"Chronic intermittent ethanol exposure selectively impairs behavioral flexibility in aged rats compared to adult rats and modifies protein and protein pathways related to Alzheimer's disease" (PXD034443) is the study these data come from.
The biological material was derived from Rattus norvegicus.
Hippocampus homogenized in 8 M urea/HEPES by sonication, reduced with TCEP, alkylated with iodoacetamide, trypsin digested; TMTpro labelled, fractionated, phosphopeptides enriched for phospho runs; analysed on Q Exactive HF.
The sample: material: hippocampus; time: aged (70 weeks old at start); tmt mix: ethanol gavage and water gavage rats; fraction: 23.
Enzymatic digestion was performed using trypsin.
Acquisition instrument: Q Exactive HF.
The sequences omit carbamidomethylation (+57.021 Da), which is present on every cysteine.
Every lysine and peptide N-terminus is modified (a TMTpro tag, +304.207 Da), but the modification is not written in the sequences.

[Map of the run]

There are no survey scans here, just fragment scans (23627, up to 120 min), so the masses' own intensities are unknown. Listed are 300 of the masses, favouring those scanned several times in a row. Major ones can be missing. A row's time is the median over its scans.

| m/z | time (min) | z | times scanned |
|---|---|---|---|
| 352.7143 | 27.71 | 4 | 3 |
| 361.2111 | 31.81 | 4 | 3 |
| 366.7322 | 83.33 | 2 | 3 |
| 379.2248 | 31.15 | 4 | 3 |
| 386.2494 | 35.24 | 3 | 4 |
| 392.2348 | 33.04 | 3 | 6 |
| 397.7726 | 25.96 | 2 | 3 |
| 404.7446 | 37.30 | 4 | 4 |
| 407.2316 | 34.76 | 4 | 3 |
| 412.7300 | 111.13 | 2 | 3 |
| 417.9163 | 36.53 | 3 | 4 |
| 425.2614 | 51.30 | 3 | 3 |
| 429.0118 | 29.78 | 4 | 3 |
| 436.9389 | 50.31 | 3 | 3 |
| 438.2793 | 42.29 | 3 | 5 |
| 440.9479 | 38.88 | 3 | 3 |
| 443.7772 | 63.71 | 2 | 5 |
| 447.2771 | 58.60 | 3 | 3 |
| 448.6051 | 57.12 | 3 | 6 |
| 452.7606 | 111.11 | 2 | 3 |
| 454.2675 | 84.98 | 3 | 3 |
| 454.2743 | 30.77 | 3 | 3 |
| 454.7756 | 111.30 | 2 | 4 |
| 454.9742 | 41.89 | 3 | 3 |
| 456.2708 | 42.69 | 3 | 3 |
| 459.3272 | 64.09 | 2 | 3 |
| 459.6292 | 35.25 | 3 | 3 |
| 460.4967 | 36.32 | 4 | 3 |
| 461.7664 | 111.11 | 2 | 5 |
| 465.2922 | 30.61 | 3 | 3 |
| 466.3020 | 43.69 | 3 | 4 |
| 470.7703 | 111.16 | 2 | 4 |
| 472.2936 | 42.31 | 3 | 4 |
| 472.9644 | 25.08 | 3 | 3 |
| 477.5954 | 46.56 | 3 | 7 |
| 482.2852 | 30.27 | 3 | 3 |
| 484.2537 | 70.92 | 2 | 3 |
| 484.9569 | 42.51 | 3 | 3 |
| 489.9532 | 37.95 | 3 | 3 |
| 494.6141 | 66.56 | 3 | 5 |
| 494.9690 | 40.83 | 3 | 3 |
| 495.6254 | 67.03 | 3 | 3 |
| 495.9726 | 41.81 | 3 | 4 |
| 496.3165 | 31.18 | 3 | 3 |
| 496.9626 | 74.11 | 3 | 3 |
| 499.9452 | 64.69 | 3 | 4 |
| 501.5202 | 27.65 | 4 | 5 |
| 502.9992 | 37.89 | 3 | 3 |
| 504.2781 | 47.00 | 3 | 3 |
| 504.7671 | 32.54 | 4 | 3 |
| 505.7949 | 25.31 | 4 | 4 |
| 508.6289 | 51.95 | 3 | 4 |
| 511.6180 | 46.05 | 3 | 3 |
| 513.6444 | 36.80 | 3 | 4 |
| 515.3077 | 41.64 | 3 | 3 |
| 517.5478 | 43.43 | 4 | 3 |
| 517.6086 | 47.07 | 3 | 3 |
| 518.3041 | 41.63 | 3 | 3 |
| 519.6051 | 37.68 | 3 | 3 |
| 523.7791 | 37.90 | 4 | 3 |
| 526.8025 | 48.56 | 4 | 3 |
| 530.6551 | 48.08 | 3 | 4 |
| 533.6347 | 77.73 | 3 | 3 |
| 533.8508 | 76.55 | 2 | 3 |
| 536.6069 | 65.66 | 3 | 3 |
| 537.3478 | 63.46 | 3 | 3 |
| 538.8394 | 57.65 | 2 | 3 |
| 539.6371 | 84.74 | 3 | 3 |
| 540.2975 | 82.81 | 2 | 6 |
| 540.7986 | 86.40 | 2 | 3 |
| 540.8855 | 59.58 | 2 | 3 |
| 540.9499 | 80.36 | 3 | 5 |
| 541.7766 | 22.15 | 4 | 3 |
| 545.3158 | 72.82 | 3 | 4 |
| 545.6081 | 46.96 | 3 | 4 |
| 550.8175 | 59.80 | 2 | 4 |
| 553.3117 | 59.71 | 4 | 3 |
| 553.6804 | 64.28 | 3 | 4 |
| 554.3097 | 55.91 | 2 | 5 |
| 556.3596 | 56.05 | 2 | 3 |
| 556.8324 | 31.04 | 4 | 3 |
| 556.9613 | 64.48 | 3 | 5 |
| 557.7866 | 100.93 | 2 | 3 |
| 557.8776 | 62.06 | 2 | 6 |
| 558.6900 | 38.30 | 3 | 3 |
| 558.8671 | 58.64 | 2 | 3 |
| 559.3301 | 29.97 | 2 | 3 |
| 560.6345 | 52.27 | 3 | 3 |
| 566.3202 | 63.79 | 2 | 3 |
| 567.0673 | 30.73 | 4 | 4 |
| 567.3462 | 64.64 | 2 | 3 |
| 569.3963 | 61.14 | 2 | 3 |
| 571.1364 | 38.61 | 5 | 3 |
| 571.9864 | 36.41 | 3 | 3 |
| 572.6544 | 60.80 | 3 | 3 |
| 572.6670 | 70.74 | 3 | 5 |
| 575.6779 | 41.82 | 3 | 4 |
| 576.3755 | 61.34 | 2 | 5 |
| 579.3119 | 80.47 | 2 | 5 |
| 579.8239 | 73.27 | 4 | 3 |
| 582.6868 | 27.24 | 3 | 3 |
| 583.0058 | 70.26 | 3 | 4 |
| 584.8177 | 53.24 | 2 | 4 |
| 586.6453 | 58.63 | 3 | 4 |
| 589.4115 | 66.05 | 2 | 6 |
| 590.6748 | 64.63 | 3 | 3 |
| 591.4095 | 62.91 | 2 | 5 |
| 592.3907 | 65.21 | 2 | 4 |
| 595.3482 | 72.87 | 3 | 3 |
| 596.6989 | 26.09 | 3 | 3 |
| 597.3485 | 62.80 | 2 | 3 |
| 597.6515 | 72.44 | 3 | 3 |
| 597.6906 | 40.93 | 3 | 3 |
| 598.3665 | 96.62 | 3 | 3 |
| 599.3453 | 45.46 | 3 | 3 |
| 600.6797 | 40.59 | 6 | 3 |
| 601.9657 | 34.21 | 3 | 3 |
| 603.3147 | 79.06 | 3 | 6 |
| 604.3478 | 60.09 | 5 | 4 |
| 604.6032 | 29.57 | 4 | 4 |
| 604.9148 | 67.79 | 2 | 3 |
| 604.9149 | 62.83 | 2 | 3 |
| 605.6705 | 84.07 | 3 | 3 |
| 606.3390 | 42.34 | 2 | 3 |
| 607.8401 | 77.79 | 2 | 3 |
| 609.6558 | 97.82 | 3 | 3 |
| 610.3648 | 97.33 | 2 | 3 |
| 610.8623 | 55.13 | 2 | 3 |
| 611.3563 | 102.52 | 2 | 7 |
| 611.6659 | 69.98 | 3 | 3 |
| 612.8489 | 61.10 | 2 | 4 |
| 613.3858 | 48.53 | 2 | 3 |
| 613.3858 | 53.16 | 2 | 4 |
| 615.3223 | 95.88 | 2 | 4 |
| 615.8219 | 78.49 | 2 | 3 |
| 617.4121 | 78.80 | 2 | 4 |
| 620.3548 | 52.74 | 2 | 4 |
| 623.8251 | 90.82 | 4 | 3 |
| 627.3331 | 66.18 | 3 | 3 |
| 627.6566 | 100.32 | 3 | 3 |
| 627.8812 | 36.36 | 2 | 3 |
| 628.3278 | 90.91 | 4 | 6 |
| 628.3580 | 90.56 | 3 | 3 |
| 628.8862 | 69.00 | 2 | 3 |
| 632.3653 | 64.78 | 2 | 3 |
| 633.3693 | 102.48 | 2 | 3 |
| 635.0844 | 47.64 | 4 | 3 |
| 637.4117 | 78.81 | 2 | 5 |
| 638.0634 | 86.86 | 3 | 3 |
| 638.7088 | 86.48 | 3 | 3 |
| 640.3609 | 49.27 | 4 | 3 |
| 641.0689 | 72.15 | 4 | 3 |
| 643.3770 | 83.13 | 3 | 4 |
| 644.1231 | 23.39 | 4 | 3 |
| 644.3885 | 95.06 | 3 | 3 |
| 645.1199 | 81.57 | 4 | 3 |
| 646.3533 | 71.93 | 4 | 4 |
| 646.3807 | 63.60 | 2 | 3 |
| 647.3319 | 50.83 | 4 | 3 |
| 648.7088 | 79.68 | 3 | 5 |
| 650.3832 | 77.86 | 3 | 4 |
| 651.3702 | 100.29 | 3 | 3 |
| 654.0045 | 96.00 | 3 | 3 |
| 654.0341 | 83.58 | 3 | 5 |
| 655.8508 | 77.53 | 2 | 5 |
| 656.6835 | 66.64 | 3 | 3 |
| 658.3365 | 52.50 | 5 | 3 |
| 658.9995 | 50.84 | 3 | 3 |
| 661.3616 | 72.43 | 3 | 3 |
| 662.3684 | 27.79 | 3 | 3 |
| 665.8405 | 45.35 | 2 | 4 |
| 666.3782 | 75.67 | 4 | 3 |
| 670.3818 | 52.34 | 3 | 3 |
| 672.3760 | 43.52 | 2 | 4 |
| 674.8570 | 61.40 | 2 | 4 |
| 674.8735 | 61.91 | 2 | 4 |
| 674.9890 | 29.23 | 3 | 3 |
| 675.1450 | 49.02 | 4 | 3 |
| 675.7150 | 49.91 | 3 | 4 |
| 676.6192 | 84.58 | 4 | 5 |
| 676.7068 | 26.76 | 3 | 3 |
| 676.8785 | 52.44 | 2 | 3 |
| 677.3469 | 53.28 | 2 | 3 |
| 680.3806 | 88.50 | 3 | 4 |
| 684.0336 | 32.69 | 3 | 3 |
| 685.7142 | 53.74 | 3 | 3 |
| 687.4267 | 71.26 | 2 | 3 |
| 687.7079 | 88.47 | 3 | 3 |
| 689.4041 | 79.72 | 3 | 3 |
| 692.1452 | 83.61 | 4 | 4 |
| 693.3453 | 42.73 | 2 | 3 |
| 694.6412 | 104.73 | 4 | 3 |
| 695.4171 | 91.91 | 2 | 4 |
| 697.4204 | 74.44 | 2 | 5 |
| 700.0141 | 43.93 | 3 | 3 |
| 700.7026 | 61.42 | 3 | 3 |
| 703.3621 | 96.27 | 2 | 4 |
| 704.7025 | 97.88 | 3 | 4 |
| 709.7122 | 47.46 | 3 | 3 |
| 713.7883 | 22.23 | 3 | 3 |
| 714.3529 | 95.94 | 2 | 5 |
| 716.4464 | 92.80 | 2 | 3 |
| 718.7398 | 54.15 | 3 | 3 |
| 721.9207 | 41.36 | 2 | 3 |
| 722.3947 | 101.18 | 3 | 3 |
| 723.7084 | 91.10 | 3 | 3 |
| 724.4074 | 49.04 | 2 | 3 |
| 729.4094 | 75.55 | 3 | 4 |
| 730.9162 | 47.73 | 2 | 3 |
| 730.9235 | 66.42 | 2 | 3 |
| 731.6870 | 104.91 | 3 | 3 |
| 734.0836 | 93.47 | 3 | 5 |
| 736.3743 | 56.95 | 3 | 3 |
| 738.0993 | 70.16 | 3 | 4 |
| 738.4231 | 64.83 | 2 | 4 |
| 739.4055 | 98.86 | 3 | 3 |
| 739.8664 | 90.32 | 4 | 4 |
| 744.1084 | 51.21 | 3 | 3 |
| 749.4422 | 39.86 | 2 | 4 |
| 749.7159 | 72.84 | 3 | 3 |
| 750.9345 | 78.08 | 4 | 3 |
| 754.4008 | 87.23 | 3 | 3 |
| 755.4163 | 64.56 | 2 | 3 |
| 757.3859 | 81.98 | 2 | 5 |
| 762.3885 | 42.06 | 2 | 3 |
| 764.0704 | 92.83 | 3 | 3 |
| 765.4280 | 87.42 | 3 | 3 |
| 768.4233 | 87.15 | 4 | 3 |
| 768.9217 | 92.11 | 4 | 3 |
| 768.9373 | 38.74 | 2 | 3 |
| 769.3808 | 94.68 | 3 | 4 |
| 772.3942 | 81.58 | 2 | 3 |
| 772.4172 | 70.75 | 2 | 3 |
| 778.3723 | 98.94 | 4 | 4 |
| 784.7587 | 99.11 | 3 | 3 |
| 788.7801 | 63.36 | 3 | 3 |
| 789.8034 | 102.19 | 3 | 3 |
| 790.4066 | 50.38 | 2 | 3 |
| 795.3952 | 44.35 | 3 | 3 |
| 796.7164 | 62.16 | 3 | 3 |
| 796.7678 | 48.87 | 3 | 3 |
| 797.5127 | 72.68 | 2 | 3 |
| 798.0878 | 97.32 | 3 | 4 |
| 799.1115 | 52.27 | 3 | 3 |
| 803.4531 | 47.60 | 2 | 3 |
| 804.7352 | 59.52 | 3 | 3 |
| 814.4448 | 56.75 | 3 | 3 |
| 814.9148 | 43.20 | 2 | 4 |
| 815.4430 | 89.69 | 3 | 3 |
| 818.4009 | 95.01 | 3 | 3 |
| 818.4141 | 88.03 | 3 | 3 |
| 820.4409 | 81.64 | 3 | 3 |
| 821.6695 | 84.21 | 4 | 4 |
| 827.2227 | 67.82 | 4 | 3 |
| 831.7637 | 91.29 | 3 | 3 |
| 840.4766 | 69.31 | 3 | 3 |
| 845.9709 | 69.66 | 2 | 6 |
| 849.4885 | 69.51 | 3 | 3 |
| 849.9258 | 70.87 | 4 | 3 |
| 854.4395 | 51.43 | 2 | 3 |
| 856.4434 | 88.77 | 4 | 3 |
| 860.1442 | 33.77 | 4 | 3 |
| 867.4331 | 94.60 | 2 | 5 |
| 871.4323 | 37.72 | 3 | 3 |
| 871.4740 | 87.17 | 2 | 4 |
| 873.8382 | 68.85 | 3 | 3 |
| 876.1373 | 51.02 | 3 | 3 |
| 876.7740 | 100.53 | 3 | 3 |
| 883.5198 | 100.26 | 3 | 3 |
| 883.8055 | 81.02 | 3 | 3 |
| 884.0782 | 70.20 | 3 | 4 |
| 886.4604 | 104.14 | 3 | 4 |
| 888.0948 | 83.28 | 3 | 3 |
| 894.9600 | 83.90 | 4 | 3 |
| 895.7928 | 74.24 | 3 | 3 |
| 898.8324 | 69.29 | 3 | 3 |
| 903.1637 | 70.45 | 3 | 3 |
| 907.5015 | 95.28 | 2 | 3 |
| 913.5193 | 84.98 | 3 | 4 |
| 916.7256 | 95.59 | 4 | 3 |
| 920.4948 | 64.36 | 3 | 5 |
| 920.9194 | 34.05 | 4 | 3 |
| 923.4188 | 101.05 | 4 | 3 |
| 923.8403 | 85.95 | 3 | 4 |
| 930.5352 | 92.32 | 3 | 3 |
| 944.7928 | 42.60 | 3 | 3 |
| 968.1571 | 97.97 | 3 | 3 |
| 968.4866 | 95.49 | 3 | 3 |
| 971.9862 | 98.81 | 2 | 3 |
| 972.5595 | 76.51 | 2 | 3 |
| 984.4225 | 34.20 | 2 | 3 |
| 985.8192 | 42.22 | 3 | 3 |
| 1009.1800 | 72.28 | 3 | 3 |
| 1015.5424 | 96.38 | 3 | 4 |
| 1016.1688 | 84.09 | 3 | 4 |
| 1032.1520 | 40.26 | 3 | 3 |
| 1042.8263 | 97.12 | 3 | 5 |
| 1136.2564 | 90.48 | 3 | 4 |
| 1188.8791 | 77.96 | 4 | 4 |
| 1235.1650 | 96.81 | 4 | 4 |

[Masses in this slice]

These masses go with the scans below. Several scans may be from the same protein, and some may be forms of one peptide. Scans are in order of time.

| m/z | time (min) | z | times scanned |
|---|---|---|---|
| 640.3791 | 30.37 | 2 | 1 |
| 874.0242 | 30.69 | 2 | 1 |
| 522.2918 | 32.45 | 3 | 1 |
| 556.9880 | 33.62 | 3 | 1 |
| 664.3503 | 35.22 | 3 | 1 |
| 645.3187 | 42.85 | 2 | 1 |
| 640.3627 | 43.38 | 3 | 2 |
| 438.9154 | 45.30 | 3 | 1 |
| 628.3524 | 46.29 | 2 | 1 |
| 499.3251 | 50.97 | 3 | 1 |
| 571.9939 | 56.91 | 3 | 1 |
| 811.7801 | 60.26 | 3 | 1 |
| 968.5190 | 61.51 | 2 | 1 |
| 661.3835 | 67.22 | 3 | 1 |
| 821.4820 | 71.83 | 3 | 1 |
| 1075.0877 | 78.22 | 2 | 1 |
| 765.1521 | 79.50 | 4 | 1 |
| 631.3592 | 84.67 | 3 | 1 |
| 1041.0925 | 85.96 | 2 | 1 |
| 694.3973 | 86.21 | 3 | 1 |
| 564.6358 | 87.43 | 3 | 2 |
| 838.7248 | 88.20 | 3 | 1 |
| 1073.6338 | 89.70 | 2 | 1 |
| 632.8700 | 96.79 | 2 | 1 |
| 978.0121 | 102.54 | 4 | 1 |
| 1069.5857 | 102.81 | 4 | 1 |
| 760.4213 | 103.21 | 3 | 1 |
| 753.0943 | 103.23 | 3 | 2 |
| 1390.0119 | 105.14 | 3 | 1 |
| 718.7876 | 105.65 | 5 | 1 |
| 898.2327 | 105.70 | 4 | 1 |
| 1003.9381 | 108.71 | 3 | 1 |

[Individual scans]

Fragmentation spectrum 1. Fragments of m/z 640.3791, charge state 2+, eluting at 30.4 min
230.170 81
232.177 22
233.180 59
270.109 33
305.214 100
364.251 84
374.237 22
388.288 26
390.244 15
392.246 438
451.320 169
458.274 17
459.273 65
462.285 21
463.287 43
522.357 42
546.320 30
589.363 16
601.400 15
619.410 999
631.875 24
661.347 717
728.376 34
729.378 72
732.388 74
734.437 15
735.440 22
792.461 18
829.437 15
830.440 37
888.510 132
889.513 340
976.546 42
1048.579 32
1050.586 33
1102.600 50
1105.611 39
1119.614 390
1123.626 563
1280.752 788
Best match: SPGDPAK (prob. 0.99)
Peak labels:
270.109  int PGD
305.214  intact tag
364.251  a1
392.246  b1
451.320  y1
522.357  y2
546.320  b3
601.400  y3-H2O
619.410  y3
661.347  b4
734.437  y4
829.437  b6
888.510  y6

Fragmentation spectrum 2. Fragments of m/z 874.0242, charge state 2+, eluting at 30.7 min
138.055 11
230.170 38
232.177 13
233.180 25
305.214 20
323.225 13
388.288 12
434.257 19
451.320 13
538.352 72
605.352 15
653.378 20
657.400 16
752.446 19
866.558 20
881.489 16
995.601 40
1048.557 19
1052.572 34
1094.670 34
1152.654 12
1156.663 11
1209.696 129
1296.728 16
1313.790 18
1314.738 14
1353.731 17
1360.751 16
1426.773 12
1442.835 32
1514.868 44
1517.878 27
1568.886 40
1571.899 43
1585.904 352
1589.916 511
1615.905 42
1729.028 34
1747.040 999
Best match: EKEVDSK (prob. 0.99)
Peak labels:
305.214  intact tag
434.257  b1
451.320  y1
538.352  y2
605.352  b5²⁺
653.378  y3
657.400  y6²⁺
752.446  y4
866.558  b2
881.489  y5
995.601  b3
1094.670  b4
1209.696  b5
1296.728  b6
1313.790  y6
1747.040  precursor

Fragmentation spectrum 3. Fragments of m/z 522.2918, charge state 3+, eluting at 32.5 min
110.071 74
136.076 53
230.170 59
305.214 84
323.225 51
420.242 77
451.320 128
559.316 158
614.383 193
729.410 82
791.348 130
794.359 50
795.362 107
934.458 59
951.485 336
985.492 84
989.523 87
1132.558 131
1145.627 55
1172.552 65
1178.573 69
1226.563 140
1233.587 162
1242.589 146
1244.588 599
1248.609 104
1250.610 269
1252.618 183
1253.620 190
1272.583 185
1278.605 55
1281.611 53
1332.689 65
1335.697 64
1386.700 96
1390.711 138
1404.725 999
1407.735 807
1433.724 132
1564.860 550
Best match: DRPYDYK (prob. 0.99)
Peak labels:
136.076  imm Y
305.214  intact tag
420.242  b1
451.320  y1
559.316  b2-NH3
614.383  y2
729.410  y3
934.458  b5-NH3
951.485  b5
989.523  y5
1145.627  y6
1564.860  precursor

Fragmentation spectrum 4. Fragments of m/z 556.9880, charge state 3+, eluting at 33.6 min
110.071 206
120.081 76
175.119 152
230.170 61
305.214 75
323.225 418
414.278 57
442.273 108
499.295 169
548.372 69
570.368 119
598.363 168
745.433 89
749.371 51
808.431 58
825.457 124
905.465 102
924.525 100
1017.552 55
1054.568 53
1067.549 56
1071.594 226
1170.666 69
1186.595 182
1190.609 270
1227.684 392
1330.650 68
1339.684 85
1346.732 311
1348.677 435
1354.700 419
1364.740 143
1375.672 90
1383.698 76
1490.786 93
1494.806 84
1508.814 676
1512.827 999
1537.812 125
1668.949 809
Best match: HGVGRIDIVENR (prob. 0.90)
Peak labels:
110.071  imm H
175.119  y1
305.214  intact tag
414.278  a1
442.273  b1
499.295  b2
570.368  a3
598.363  b3
1054.568  y9-NH3
1071.594  y9
1170.666  y10
1227.684  y11
1668.949  precursor

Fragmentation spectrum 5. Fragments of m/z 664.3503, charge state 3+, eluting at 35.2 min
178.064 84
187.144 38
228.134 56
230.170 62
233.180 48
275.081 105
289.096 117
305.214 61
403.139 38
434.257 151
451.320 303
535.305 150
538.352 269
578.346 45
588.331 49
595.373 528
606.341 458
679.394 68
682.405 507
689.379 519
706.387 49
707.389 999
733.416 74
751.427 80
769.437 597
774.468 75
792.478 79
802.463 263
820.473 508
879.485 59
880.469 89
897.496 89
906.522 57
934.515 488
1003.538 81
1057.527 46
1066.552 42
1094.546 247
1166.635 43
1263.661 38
Best match: ETATLNCQSSGSK (prob. 0.90)
Peak labels:
228.134  int LN
275.081  int NC
289.096  int CQ
305.214  intact tag
403.139  int NCQ
434.257  b1
451.320  y1
535.305  b2
538.352  y2
578.346  a3
588.331  b3-H2O
595.373  y3
606.341  b3
679.394  a4
682.405  y4
689.379  b4-H2O
707.389  b4
751.427  y5-H2O
769.437  y5
792.478  a5
802.463  b5-H2O
820.473  b5
879.485  y6-H2O
880.469  y6-NH3
897.496  y6
906.522  a6
934.515  b6
1057.527  y7
1066.552  a7
1094.546  b7

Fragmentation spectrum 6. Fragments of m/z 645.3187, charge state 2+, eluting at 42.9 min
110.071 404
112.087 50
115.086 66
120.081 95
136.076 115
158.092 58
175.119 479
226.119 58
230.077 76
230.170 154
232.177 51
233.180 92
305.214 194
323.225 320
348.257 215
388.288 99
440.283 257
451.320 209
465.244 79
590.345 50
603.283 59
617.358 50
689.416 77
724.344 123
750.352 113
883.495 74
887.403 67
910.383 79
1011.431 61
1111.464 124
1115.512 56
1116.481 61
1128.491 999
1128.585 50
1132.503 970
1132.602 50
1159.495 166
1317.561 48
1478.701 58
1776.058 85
Best match: CMQYLDR (prob. 0.95)
Peak labels:
112.087  imm R-NH3
136.076  imm Y
158.092  y1-NH3
175.119  y1
305.214  intact tag
465.244  b1
724.344  b3
887.403  b4
1115.512  b6

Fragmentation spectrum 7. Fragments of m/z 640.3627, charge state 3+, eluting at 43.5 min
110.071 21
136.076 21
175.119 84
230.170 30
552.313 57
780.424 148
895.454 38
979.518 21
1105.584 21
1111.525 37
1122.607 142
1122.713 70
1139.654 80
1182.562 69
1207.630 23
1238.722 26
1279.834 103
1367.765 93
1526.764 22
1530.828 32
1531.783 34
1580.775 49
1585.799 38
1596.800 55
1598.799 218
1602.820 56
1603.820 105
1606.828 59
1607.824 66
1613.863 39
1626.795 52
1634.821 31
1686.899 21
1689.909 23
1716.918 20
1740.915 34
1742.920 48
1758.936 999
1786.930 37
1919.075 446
Best match: KASEDVEYTLR (prob. 0.99)
Peak labels:
136.076  imm Y
175.119  y1
552.313  y4
780.424  y6
895.454  y7
1111.525  y9
1139.654  b5
1182.562  y10
1238.722  b6
1367.765  b7
1530.828  b8
1613.863  b9-H2O
1919.075  precursor

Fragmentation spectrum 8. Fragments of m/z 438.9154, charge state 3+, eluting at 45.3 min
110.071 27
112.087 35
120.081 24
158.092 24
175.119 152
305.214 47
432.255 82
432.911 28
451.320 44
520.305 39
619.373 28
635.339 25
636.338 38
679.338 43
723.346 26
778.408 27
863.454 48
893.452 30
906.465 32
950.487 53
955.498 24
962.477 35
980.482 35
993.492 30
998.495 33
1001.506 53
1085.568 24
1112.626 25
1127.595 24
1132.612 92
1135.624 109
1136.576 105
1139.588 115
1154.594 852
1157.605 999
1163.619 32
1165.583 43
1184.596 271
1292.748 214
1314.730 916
Best match: SQVIEGISR with a sodium ion in place of a proton (+21.982 Da); the site is not settled (prob. 0.40)
Peak labels:
112.087  imm R-NH3
158.092  y1-NH3
175.119  y1
305.214  intact tag
432.255  y4
432.911  precursor-H2O³⁺
520.305  b2
619.373  b3
679.338  y6-NH3
778.408  y7-NH3
906.465  y8-NH3
1314.730  precursor

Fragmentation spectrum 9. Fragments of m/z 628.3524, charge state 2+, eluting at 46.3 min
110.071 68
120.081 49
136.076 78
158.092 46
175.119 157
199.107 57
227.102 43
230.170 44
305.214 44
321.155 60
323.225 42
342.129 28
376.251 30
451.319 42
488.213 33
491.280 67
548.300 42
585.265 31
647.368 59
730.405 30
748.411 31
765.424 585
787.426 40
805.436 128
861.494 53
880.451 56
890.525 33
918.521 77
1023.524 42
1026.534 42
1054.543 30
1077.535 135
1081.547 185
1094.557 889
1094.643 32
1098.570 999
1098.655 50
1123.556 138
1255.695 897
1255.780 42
Best match: ADGVTGLYR (prob. 0.99)
Peak labels:
136.076  imm Y
158.092  y1-NH3
175.119  y1
305.214  intact tag
321.155  y2-NH3
376.251  b1
491.280  b2
548.300  b3
647.368  b4
730.405  b5-H2O
748.411  b5
765.424  y7
787.426  b6-H2O
805.436  b6
880.451  y8
890.525  a7
918.521  b7
1255.695  precursor

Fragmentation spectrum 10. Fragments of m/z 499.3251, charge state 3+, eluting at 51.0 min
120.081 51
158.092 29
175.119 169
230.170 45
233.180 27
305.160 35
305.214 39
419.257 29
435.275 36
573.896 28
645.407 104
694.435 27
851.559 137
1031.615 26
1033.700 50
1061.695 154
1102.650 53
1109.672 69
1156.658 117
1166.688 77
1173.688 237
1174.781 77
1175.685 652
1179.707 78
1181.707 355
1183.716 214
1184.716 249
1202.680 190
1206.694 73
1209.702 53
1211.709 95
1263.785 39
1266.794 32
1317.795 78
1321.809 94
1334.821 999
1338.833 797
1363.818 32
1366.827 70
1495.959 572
Best match: NKPLLFR (prob. 0.80)
Peak labels:
120.081  imm F
158.092  y1-NH3
175.119  y1
305.160  y2-NH3
305.214  intact tag
419.257  b1
435.275  y3
645.407  y5
851.559  b2
1033.700  a4
1061.695  b4
1174.781  b5
1495.959  precursor

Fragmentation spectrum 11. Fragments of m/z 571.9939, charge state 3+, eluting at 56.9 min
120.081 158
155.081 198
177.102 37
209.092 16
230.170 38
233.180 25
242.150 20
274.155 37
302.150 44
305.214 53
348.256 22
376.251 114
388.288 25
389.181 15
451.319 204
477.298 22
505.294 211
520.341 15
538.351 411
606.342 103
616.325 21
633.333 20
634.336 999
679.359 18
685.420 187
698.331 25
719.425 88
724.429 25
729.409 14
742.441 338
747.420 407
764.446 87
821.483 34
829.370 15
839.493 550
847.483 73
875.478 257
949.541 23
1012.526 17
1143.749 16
Best match: AEELQPGFSK (prob. 0.99)
Peak labels:
120.081  imm F
155.081  int PG
242.150  int LQ
302.150  int PGF
305.214  intact tag
348.256  a1
376.251  b1
389.181  int PGFS
451.319  y1
477.298  a2
505.294  b2
520.341  y2-H2O
538.351  y2
606.342  a3
616.325  b3-H2O
634.336  b3
685.420  y3
719.425  a4
724.429  y4-H2O
729.409  b4-H2O
742.441  y4
747.420  b4
821.483  y5-H2O
839.493  y5
847.483  a5
875.478  b5
949.541  y6-H2O
1012.526  b7-NH3

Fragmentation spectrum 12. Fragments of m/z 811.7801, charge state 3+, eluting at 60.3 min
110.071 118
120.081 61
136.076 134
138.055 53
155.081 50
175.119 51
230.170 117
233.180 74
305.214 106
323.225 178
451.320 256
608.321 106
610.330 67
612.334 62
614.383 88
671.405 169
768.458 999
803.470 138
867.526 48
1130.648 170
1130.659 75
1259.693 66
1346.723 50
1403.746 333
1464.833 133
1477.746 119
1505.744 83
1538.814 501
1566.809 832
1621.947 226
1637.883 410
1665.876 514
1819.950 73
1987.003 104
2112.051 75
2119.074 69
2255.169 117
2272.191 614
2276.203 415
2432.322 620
Best match: AGRVDLVDESGYVPGYK (prob. 0.99)
Peak labels:
136.076  imm Y
155.081  int PG
305.214  intact tag
451.320  y1
614.383  y2
671.405  y3
768.458  y4
803.470  b5
867.526  y5
1130.648  b8
1259.693  b9
1346.723  b10
1403.746  b11
1538.814  a12
1566.809  b12
1637.883  a13
1665.876  b13
1819.950  b15

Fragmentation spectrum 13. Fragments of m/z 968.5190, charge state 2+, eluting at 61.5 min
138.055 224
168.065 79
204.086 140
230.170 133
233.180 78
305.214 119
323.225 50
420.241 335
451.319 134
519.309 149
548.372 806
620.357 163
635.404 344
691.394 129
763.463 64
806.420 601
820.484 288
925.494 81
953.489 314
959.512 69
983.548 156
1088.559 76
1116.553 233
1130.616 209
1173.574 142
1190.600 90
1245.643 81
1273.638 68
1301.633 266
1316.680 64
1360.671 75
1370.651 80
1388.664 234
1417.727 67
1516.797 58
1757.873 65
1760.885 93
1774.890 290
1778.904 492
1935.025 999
Best match: DVTADFYGQSPK (prob. 0.99)
Peak labels:
305.214  intact tag
420.241  b1
451.319  y1
519.309  b2
548.372  y2
620.357  b3
635.404  y3
691.394  b4
763.463  y4
806.420  b5
820.484  y5
925.494  a6
953.489  b6
959.512  precursor-H2O²⁺
983.548  y6
1088.559  a7
1116.553  b7
1130.616  y7
1173.574  b8
1245.643  y8
1273.638  a9
1301.633  b9
1316.680  y9
1360.671  a10
1370.651  b10-H2O
1388.664  b10
1417.727  y10
1516.797  y11

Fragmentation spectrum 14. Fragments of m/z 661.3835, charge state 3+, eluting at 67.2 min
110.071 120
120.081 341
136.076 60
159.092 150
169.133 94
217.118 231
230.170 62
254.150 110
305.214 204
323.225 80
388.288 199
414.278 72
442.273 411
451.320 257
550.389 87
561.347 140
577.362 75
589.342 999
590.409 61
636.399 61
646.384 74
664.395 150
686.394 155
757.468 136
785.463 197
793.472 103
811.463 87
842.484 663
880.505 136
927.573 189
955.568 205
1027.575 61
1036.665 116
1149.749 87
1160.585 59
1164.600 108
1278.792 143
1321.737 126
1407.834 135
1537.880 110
Best match: HFPVGLFSGSKPT (prob. 0.99)
Peak labels:
110.071  imm H
120.081  imm F
217.118  y2
254.150  int PVG
305.214  intact tag
414.278  a1
442.273  b1
561.347  a2
577.362  int GSK
589.342  b2
664.395  int SGSK
686.394  b3
757.468  a4
785.463  b4
793.472  y5
842.484  b5
880.505  y6
927.573  a6
955.568  b6
1027.575  y7

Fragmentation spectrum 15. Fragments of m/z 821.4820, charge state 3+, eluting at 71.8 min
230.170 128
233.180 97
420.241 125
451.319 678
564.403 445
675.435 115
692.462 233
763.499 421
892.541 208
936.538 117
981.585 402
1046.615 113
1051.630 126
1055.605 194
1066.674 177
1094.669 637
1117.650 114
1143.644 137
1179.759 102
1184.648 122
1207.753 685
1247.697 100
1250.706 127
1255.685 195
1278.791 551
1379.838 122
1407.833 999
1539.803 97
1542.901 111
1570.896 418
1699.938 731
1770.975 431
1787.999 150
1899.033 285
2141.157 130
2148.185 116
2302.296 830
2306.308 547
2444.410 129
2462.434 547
Best match: DKEIIAEYEAQIK (prob. 0.99)
Peak labels:
420.241  b1
451.319  y1
564.403  y2
675.435  y3-NH3
692.462  y3
763.499  y4
892.541  y5
981.585  b3
1055.605  y6
1066.674  a4
1094.669  b4
1179.759  a5
1184.648  y7
1207.753  b5
1255.685  y8
1278.791  b6
1379.838  a7
1407.833  b7
1542.901  a8
1570.896  b8
1699.938  b9
1770.975  b10
1899.033  b11
2462.434  precursor

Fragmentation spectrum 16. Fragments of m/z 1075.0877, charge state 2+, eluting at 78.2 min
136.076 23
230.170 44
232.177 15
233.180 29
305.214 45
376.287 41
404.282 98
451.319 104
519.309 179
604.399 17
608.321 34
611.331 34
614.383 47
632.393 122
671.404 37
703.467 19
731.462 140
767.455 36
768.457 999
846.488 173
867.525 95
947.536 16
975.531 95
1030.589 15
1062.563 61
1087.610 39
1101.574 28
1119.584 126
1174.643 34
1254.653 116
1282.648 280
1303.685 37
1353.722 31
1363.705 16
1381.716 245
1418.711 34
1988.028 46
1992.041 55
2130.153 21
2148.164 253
Compared with scan 12, the neutral mass is about 284.16 Da lighter. Recurring here: that scan's y1, y2, y3, y4 and y5. Moved by the same mass: scan 12's b5 to 519.309 (b2 here), b8 to 846.488 (b5 here), b9 to 975.531 (b6 here), b10 to 1062.563 (b7 here), b11 to 1119.584 (b8 here).
Best match: VDLVDESGYVPGYK (prob. 0.99)
Peak labels:
136.076  imm Y
305.214  intact tag
376.287  a1
404.282  b1
451.319  y1
519.309  b2
604.399  a3
614.383  y2
632.393  b3
671.404  y3
703.467  a4
731.462  b4
768.457  y4
846.488  b5
867.525  y5
947.536  a6
975.531  b6
1030.589  y6
1062.563  b7
1087.610  y7
1101.574  b8-H2O
1119.584  b8
1174.643  y8
1254.653  a9
1282.648  b9
1303.685  y9
1353.722  a10
1363.705  b10-H2O
1381.716  b10
1418.711  y10

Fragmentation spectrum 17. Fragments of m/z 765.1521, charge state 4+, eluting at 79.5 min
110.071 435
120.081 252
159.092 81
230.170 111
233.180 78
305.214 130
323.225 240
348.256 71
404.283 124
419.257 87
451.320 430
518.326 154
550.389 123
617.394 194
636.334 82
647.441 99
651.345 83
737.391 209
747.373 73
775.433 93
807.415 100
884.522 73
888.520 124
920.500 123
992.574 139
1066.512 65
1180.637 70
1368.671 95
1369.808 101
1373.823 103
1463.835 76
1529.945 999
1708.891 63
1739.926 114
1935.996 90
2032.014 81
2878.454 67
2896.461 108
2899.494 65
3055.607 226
Best match: PIMELHPEDTLQIDSHMLDSK (prob. 0.80)
Peak labels:
110.071  imm H
305.214  intact tag
451.320  y1
775.433  b4
888.520  b5
1708.891  b12

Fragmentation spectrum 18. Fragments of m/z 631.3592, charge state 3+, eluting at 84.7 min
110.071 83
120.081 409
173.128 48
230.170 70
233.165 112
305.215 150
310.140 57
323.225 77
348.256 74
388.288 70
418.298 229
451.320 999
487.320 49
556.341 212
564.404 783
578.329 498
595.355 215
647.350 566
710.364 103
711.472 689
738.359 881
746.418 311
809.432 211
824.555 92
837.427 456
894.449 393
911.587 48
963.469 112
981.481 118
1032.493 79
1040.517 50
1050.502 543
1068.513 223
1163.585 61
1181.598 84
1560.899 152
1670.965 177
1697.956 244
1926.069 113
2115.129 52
Best match: LCCVGSSLFLK (prob. 0.99)
Peak labels:
120.081  imm F
305.215  intact tag
418.298  b1
451.320  y1
564.404  y2
578.329  b2
710.364  a3
711.472  y3
738.359  b3
809.432  a4
824.555  y4
837.427  b4
894.449  b5
911.587  y5
963.469  b6-H2O
981.481  b6
1040.517  a7
1050.502  b7-H2O
1068.513  b7
1163.585  b8-H2O
1181.598  b8

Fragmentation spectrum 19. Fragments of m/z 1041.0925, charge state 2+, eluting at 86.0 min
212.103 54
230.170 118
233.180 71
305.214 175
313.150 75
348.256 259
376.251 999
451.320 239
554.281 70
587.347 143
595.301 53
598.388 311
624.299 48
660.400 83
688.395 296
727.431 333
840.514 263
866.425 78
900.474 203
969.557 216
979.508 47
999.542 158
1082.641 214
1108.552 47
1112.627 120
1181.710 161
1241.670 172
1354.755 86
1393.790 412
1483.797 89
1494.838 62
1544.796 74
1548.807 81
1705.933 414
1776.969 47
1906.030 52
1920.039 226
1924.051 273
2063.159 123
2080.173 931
Best match: APNTPDVLEIEFK (prob. 0.99)
Peak labels:
212.103  int PN
305.214  intact tag
313.150  int PNT
348.256  a1
376.251  b1
451.320  y1
554.281  int PDVLE
587.347  b3
598.388  y2
624.299  int PNTPDV
660.400  a4
688.395  b4
727.431  y3
840.514  y4
900.474  b6
969.557  y5
999.542  b7
1082.641  y6
1112.627  b8
1181.710  y7
1241.670  b9
1354.755  b10
1393.790  y9
1483.797  b11
1494.838  y10
1705.933  y12

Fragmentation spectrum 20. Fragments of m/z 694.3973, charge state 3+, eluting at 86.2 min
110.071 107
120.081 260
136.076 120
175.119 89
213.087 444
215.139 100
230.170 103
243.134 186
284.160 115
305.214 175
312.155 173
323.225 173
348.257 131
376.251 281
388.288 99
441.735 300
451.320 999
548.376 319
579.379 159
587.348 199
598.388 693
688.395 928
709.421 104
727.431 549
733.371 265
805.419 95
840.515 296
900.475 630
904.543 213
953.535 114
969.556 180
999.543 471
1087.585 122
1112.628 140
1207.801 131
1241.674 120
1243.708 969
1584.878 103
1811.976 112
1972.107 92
The same neutral mass as scan 19, in a different charge state and at about the same time. The peaks in common include that scan's b7, b8, b9, y1, y2, y3, y4 and y5.
Best match: APNTPDVLEIEFK (prob. 0.99)
Peak labels:
120.081  imm F
213.087  int PD
215.139  int LE-CO
243.134  int LE
305.214  intact tag
312.155  int PDV
348.257  a1
376.251  b1
451.320  y1
587.348  b3
598.388  y2
688.395  b4
709.421  y3-H2O
727.431  y3
840.515  y4
900.475  b6
969.556  y5
999.543  b7
1112.628  b8
1241.674  b9

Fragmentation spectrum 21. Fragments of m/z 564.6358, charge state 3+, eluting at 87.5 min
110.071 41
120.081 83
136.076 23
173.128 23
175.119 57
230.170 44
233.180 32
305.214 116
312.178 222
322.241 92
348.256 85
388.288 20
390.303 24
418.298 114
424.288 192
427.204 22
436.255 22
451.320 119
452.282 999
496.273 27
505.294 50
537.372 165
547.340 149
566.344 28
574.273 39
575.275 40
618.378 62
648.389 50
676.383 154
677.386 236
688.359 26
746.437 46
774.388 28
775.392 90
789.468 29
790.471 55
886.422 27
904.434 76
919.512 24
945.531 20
Best match: LEEIESLFDHR (prob. 0.99)
Peak labels:
110.071  imm H
120.081  imm F
175.119  y1
305.214  intact tag
312.178  y2
390.303  a1
418.298  b1
427.204  y3
547.340  b2
574.273  y4
648.389  a3
676.383  b3
774.388  y6
789.468  b4

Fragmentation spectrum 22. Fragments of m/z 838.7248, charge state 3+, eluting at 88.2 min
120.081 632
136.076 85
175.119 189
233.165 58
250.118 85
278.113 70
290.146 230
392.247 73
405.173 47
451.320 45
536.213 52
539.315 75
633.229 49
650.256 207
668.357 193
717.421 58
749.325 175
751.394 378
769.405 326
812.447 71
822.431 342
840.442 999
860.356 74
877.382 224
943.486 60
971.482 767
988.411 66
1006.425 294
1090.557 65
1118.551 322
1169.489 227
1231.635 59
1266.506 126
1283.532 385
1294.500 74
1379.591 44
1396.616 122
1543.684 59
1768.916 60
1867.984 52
Best match: SFETAMFINYEQVNMDDR (prob. 0.99)
Peak labels:
120.081  imm F
136.076  imm Y
175.119  y1
250.118  int NY-CO
278.113  int NY
290.146  y2
392.247  b1
405.173  y3
536.213  y4
539.315  b2
633.229  y5-NH3
650.256  y5
668.357  b3
749.325  y6
751.394  b4-H2O
769.405  b4
812.447  a5
822.431  b5-H2O
840.442  b5
860.356  y7-NH3
877.382  y7
943.486  a6
971.482  b6
1006.425  y8
1090.557  a7
1118.551  b7
1169.489  y9
1231.635  b8
1266.506  y10-NH3
1283.532  y10
1379.591  y11-NH3
1396.616  y11
1543.684  y12

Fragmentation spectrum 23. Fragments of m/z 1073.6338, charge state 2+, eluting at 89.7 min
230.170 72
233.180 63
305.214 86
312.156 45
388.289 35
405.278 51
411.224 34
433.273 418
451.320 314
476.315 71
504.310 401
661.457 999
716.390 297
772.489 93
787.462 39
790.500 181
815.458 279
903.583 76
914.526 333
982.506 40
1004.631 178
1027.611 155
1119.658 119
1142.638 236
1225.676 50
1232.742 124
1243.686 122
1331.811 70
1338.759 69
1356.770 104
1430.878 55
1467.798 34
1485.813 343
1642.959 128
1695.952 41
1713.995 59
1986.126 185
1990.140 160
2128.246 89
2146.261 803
Best match: QAPDVVLDTLEPLK (prob. 0.99)
Peak labels:
305.214  intact tag
312.156  int PDV
405.278  a1
411.224  int PDVV
433.273  b1
451.320  y1
476.315  a2
504.310  b2
661.457  y3
716.390  b4
772.489  y4-H2O
787.462  a5
790.500  y4
815.458  b5
903.583  y5
914.526  b6
1004.631  y6
1027.611  b7
1119.658  y7
1142.638  b8
1225.676  b9-H2O
1232.742  y8
1243.686  b9
1331.811  y9
1338.759  b10-H2O
1356.770  b10
1430.878  y10
1467.798  b11-H2O
1485.813  b11
1642.959  y12
1695.952  b13
1713.995  y13
2146.261  precursor

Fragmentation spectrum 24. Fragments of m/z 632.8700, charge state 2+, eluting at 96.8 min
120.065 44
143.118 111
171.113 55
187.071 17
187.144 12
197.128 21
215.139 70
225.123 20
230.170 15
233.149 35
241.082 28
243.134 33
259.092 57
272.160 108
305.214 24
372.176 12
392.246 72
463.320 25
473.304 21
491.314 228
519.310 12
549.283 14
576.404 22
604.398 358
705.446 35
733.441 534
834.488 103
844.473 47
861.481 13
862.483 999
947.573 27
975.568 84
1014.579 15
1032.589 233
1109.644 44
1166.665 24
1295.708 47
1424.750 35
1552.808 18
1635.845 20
Best match: SVLEEIGLT (prob. 0.99)
Peak labels:
120.065  y1
143.118  int IG-CO
171.113  int IG
215.139  y2-H2O
225.123  int LE-H2O
233.149  y2
241.082  int EE-H2O
243.134  int LE
259.092  int EE
272.160  y3-H2O
305.214  intact tag
372.176  int LEE
392.246  b1
463.320  a2
473.304  b2-H2O
491.314  b2
576.404  a3
604.398  b3
705.446  a4
733.441  b4
834.488  a5
844.473  b5-H2O
862.483  b5
947.573  a6
975.568  b6
1014.579  b7-H2O
1032.589  b7

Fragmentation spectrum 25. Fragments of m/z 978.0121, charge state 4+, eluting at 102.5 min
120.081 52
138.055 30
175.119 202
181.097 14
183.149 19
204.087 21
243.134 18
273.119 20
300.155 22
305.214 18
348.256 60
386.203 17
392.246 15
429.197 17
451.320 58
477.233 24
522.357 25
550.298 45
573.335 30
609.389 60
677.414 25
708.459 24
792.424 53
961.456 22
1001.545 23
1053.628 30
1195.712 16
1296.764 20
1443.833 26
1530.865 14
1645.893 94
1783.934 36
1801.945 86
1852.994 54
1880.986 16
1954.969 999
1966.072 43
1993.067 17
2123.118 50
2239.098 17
Best match: not identified

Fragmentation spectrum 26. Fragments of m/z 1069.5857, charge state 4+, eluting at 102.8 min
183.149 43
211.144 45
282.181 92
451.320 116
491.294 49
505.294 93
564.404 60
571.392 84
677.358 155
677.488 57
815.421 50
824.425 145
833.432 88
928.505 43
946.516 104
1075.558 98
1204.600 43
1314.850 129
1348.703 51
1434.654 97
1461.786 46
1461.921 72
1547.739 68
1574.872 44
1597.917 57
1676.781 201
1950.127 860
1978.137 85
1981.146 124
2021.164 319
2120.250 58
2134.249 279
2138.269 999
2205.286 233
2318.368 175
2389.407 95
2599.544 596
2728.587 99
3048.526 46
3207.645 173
Best match: EAPSGSLEEDDLEPLALALAPALAPAPAPRPPQDLIGLR (prob. 0.90)
Peak labels:
183.149  int PL-CO
211.144  int PL
282.181  int PLA
505.294  b2
571.392  y5
815.421  b6-H2O
833.432  b6
928.505  b7-H2O
946.516  b7
1075.558  b8
1204.600  b9
1434.654  b11
1547.739  b12
1597.917  y15
1676.781  b13
1950.127  y19
2021.164  y20
2134.249  y21
2205.286  y22
2318.368  y23
2389.407  y24
2599.544  y26
2728.587  y27

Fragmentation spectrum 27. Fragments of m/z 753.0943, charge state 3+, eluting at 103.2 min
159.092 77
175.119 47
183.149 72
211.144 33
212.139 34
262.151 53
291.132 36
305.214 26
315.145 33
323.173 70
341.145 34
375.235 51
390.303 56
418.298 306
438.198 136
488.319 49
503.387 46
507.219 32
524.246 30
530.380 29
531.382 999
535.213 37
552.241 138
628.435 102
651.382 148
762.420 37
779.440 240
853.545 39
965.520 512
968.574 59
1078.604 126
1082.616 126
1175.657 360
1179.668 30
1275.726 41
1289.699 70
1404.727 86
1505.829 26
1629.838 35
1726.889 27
Best match: LLPPQDNPLWQYLLSR (prob. 0.99)
Peak labels:
159.092  imm W
175.119  y1
183.149  int LP-CO
211.144  int LP
262.151  y2
305.214  intact tag
315.145  int WQ
323.173  int PPQ
341.145  int PQD
375.235  y3
390.303  a1
418.298  b1
438.198  int PPQD
488.319  y4
503.387  a2
531.382  b2
552.241  int PPQDN
628.435  b3
651.382  y5
762.420  y6-NH3
779.440  y6
853.545  b5
965.520  y7
968.574  b6
1078.604  y8
1082.616  b7
1175.657  y9
1179.668  b8
1275.726  b9-NH3
1289.699  y10
1404.727  y11
1629.838  y13
1726.889  y14

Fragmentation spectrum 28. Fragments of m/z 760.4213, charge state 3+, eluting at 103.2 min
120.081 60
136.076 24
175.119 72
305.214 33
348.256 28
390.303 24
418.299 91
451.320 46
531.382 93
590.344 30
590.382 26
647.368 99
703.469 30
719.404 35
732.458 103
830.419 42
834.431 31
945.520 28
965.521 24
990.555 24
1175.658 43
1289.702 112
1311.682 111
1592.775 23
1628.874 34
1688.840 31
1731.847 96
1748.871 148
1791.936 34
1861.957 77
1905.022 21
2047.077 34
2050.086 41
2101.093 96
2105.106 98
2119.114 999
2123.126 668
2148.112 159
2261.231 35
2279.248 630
Against scan 27, the neutral mass is about 21.98 Da heavier. Recurring here: that scan's b1, b2, y1, y7, y9 and y10. Moved by the same mass: scan 27's b6 to 990.555, y14 to 1748.871.
Best match: LLPPQDNPLWQYLLSR, carrying a sodium ion in place of a proton (+21.982 Da) at an undetermined site (prob. 0.90)
Peak labels:
136.076  imm Y
175.119  y1
305.214  intact tag
390.303  a1
418.299  b1
531.382  b2
965.521  y7
990.555  b6
1175.658  y9
1289.702  y10
1628.874  b11
1731.847  y14-NH3
1748.871  y14
1791.936  b12
1861.957  y15
1905.022  b13
2279.248  precursor

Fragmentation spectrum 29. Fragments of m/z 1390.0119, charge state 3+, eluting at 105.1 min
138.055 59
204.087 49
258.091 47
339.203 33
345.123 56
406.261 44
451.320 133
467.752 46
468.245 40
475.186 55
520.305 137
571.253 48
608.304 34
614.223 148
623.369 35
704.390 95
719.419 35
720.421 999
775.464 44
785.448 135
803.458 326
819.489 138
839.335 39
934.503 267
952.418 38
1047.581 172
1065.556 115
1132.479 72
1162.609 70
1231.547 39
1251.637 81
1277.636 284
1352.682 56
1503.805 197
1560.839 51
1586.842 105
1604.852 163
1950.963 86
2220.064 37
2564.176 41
Best match: TNPSVMIDDLLTPCSPGDPGAIEMTWMDVPGDK (prob. 0.98)
Peak labels:
258.091  int PC
339.203  int PGAI
345.123  int PCS
406.261  b1
451.320  y1
468.245  int PGAIE
475.186  int MIDD
520.305  b2
614.223  int PCSPGD
623.369  y3
704.390  b4
720.421  y4
775.464  a5
785.448  b5-H2O
803.458  b5
819.489  y5
934.503  b6
1047.581  b7
1065.556  y7
1162.609  b8
1251.637  y8
1277.636  b9
1352.682  y9
1503.805  b11
1586.842  b12-H2O
1604.852  b12
1950.963  y15
2220.064  y18
2564.176  y21

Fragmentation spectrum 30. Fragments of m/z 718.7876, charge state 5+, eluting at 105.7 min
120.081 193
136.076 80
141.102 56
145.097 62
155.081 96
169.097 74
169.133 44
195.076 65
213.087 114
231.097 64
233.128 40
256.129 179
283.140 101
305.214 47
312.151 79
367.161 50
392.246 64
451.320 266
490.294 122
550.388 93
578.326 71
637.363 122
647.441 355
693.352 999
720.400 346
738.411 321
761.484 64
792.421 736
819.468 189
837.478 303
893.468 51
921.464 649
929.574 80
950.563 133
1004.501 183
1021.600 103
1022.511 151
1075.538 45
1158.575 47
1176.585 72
Best match: NAFTVLAMMDYPYPTNFLGPLPANPVK (prob. 0.90)
Peak labels:
120.081  imm F
136.076  imm Y
141.102  int PA-CO
155.081  int GP
169.097  int PA
283.140  int PAN
305.214  intact tag
451.320  y1
490.294  b2
550.388  y2
637.363  b3
647.441  y3
720.400  b4-H2O
738.411  b4
761.484  y4
819.468  b5-H2O
837.478  b5
929.574  y6
950.563  b6
1021.600  b7

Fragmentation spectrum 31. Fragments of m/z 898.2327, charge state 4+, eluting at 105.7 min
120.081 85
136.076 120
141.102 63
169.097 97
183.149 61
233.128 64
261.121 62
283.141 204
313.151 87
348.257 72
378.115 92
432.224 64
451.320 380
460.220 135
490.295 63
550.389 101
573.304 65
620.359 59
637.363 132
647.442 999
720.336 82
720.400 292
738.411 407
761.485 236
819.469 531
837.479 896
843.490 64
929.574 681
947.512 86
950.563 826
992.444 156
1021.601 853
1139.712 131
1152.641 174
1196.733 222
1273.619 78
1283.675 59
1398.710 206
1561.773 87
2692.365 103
Same neutral mass as scan 30, in a different charge state and at about the same time. The peaks in common include scan 30's b5, b6, b7, y1, y2, y3, y4 and y6.
Best match: NAFTVLAMMDYPYPTNFLGPLPANPVK (prob. 0.99)
Peak labels:
120.081  imm F
136.076  imm Y
141.102  int PA-CO
169.097  int PA
233.128  int YP-CO
261.121  int YP
283.141  int PAN
313.151  int PTN
378.115  int MMD
432.224  int NFLG
451.320  y1
460.220  int PTNF
490.295  b2
550.389  y2
573.304  int PTNFL
637.363  b3
647.442  y3
720.336  int PYPTNF
720.400  b4-H2O
738.411  b4
761.485  y4
819.469  b5-H2O
837.479  b5
929.574  y6
950.563  b6
1021.601  b7
1139.712  y8
1152.641  b8
1196.733  y9
1283.675  b9
1398.710  b10
1561.773  b11

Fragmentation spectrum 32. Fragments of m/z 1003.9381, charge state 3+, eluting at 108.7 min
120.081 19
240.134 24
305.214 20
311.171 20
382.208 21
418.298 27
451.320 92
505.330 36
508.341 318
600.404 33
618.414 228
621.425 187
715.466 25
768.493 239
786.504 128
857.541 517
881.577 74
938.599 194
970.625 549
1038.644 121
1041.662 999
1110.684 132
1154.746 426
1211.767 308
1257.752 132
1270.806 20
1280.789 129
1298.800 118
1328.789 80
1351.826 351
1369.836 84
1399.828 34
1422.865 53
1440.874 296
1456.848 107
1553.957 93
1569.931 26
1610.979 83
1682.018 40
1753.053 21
Best match: LSIPAALALGSAALGAAFATGLFLGK (prob. 0.99)
Peak labels:
120.081  imm F
240.134  int PAA
305.214  intact tag
418.298  b1
451.320  y1
505.330  b2
508.341  y2
600.404  b3-H2O
618.414  b3
621.425  y3
715.466  b4
768.493  y4
786.504  b5
857.541  b6
881.577  y5
938.599  y6
970.625  b7
1041.662  b8
1110.684  y8
1154.746  b9
1211.767  b10
1257.752  y9
1270.806  a11
1280.789  b11-H2O
1298.800  b11
1328.789  y10
1351.826  b12-H2O
1369.836  b12
1399.828  y11
1422.865  b13-H2O
1440.874  b13
1456.848  y12
1553.957  b14
1569.931  y13
1610.979  b15
1682.018  b16
1753.053  b17

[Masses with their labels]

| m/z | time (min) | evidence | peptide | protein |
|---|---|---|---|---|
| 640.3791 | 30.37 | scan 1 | SPGDPAK | Tppp |
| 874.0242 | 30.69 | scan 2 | EKEVDSK | Pacs1 |
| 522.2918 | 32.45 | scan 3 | DRPYDYK | Slk |
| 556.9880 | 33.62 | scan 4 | HGVGRIDIVENR | Ass1 |
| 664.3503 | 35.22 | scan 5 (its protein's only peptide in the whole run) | ETATLNCQSSGSK | Cadm3 (rests on one peptide) |
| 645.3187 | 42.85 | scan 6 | CMQYLDR | Vps4a |
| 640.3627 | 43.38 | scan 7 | KASEDVEYTLR | Slc2a13 |
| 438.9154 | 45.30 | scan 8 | SQVIEGISR with a sodium ion in place of a proton (+21.982 Da); the site is not settled (only a guess) | Pacs1, if the peptide is right |
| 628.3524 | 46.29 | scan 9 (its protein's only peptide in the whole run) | ADGVTGLYR | Slc25a44 (rests on one peptide) |
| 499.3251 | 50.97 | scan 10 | NKPLLFR (uncertain) | Lcmt1, if the peptide is right |
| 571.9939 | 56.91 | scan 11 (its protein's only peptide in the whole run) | AEELQPGFSK | Rmdn3 (rests on one peptide) |
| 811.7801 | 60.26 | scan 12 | AGRVDLVDESGYVPGYK | Tppp |
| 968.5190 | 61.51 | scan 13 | DVTADFYGQSPK | Dpp7 |
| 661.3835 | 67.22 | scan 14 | HFPVGLFSGSKPT | Pacs1 |
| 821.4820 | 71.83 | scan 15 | DKEIIAEYEAQIK | Srgap3 |
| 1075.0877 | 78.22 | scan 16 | VDLVDESGYVPGYK | Tppp |
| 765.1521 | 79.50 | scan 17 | PIMELHPEDTLQIDSHMLDSK (uncertain) | Lcmt1, if the peptide is right |
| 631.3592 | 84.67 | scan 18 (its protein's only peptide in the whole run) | LCCVGSSLFLK | Abca1 (rests on one peptide) |
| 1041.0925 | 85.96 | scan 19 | APNTPDVLEIEFK | Ass1 |
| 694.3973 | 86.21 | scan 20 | APNTPDVLEIEFK | Ass1 |
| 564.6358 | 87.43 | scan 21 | LEEIESLFDHR | Slc2a13 |
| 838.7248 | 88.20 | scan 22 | SFETAMFINYEQVNMDDR | Lcmt1 |
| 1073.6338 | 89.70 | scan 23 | QAPDVVLDTLEPLK | Srgap3 |
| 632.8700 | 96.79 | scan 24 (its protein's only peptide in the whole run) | SVLEEIGLT | Ap1s2 (rests on one peptide) |
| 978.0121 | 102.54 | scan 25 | unknown | - |
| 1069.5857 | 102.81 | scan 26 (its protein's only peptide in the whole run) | EAPSGSLEEDDLEPLALALAPALAPAPAPRPPQDLIGLR | Sympk (rests on one peptide) |
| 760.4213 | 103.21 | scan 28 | LLPPQDNPLWQYLLSR with a sodium ion in place of a proton (+21.982 Da) (unlocalised) | Catechol-O-methyltransferase domain containing 1 (Predicted), isoform CRA_b (A6KKT6) |
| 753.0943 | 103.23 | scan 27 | LLPPQDNPLWQYLLSR | Catechol-O-methyltransferase domain containing 1 (Predicted), isoform CRA_b (A6KKT6) |
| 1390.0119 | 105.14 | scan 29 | TNPSVMIDDLLTPCSPGDPGAIEMTWMDVPGDK | Vps4a |
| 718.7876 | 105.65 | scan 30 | NAFTVLAMMDYPYPTNFLGPLPANPVK | Dpp7 |
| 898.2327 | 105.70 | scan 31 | NAFTVLAMMDYPYPTNFLGPLPANPVK | Dpp7 |
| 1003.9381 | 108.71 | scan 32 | LSIPAALALGSAALGAAFATGLFLGK | Catechol-O-methyltransferase domain containing 1 (Predicted), isoform CRA_b (A6KKT6) |

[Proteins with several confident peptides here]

- Scans 1, 12 and 16: 3 peptides of Tubulin polymerization-promoting protein (Tppp, D3ZQL7). These scans cover residues 19-25 and 189-205 of its 218 residues.
- Scans 2 and 14: 2 peptides of Phosphofurin acidic cluster sorting protein 1 (Pacs1, O88588). These scans cover residues 895-901 and 949-961 of its 961 residues. Scan 8 may belong here too.
- Scans 4, 19 and 20: 2 peptides of Argininosuccinate synthase (Ass1, P09034). These scans cover residues 216-228 and 261-272 of its 412 residues.
- Scans 6 and 29: 2 peptides of Vacuolar protein sorting-associated protein 4A (Vps4a, Q793F9). These scans cover residues 60-66 and 364-396 of its 437 residues.
- Scans 7 and 21: 2 peptides of Proton myo-inositol cotransporter (Slc2a13, Q921A2). These scans cover residues 4-14 and 591-601 of its 637 residues.
- Scans 13, 30 and 31: 2 peptides of Dipeptidyl peptidase 2 (Dpp7, Q9EPB1). These scans cover residues 214-225 and 274-300 of its 500 residues.
- Scans 15 and 23: 2 peptides of SLIT-ROBO Rho GTPase activating protein 3 (Srgap3, A0A8I6GHT9). These scans cover residues 10-22 and 991-1004 of its 1104 residues.
- Scans 27, 28 and 32: 2 peptides of Catechol-O-methyltransferase domain containing 1 (Predicted), isoform CRA_b (Comtd1_predicted, A6KKT6). These scans cover residues 8-33 and 46-61 of its 167 residues.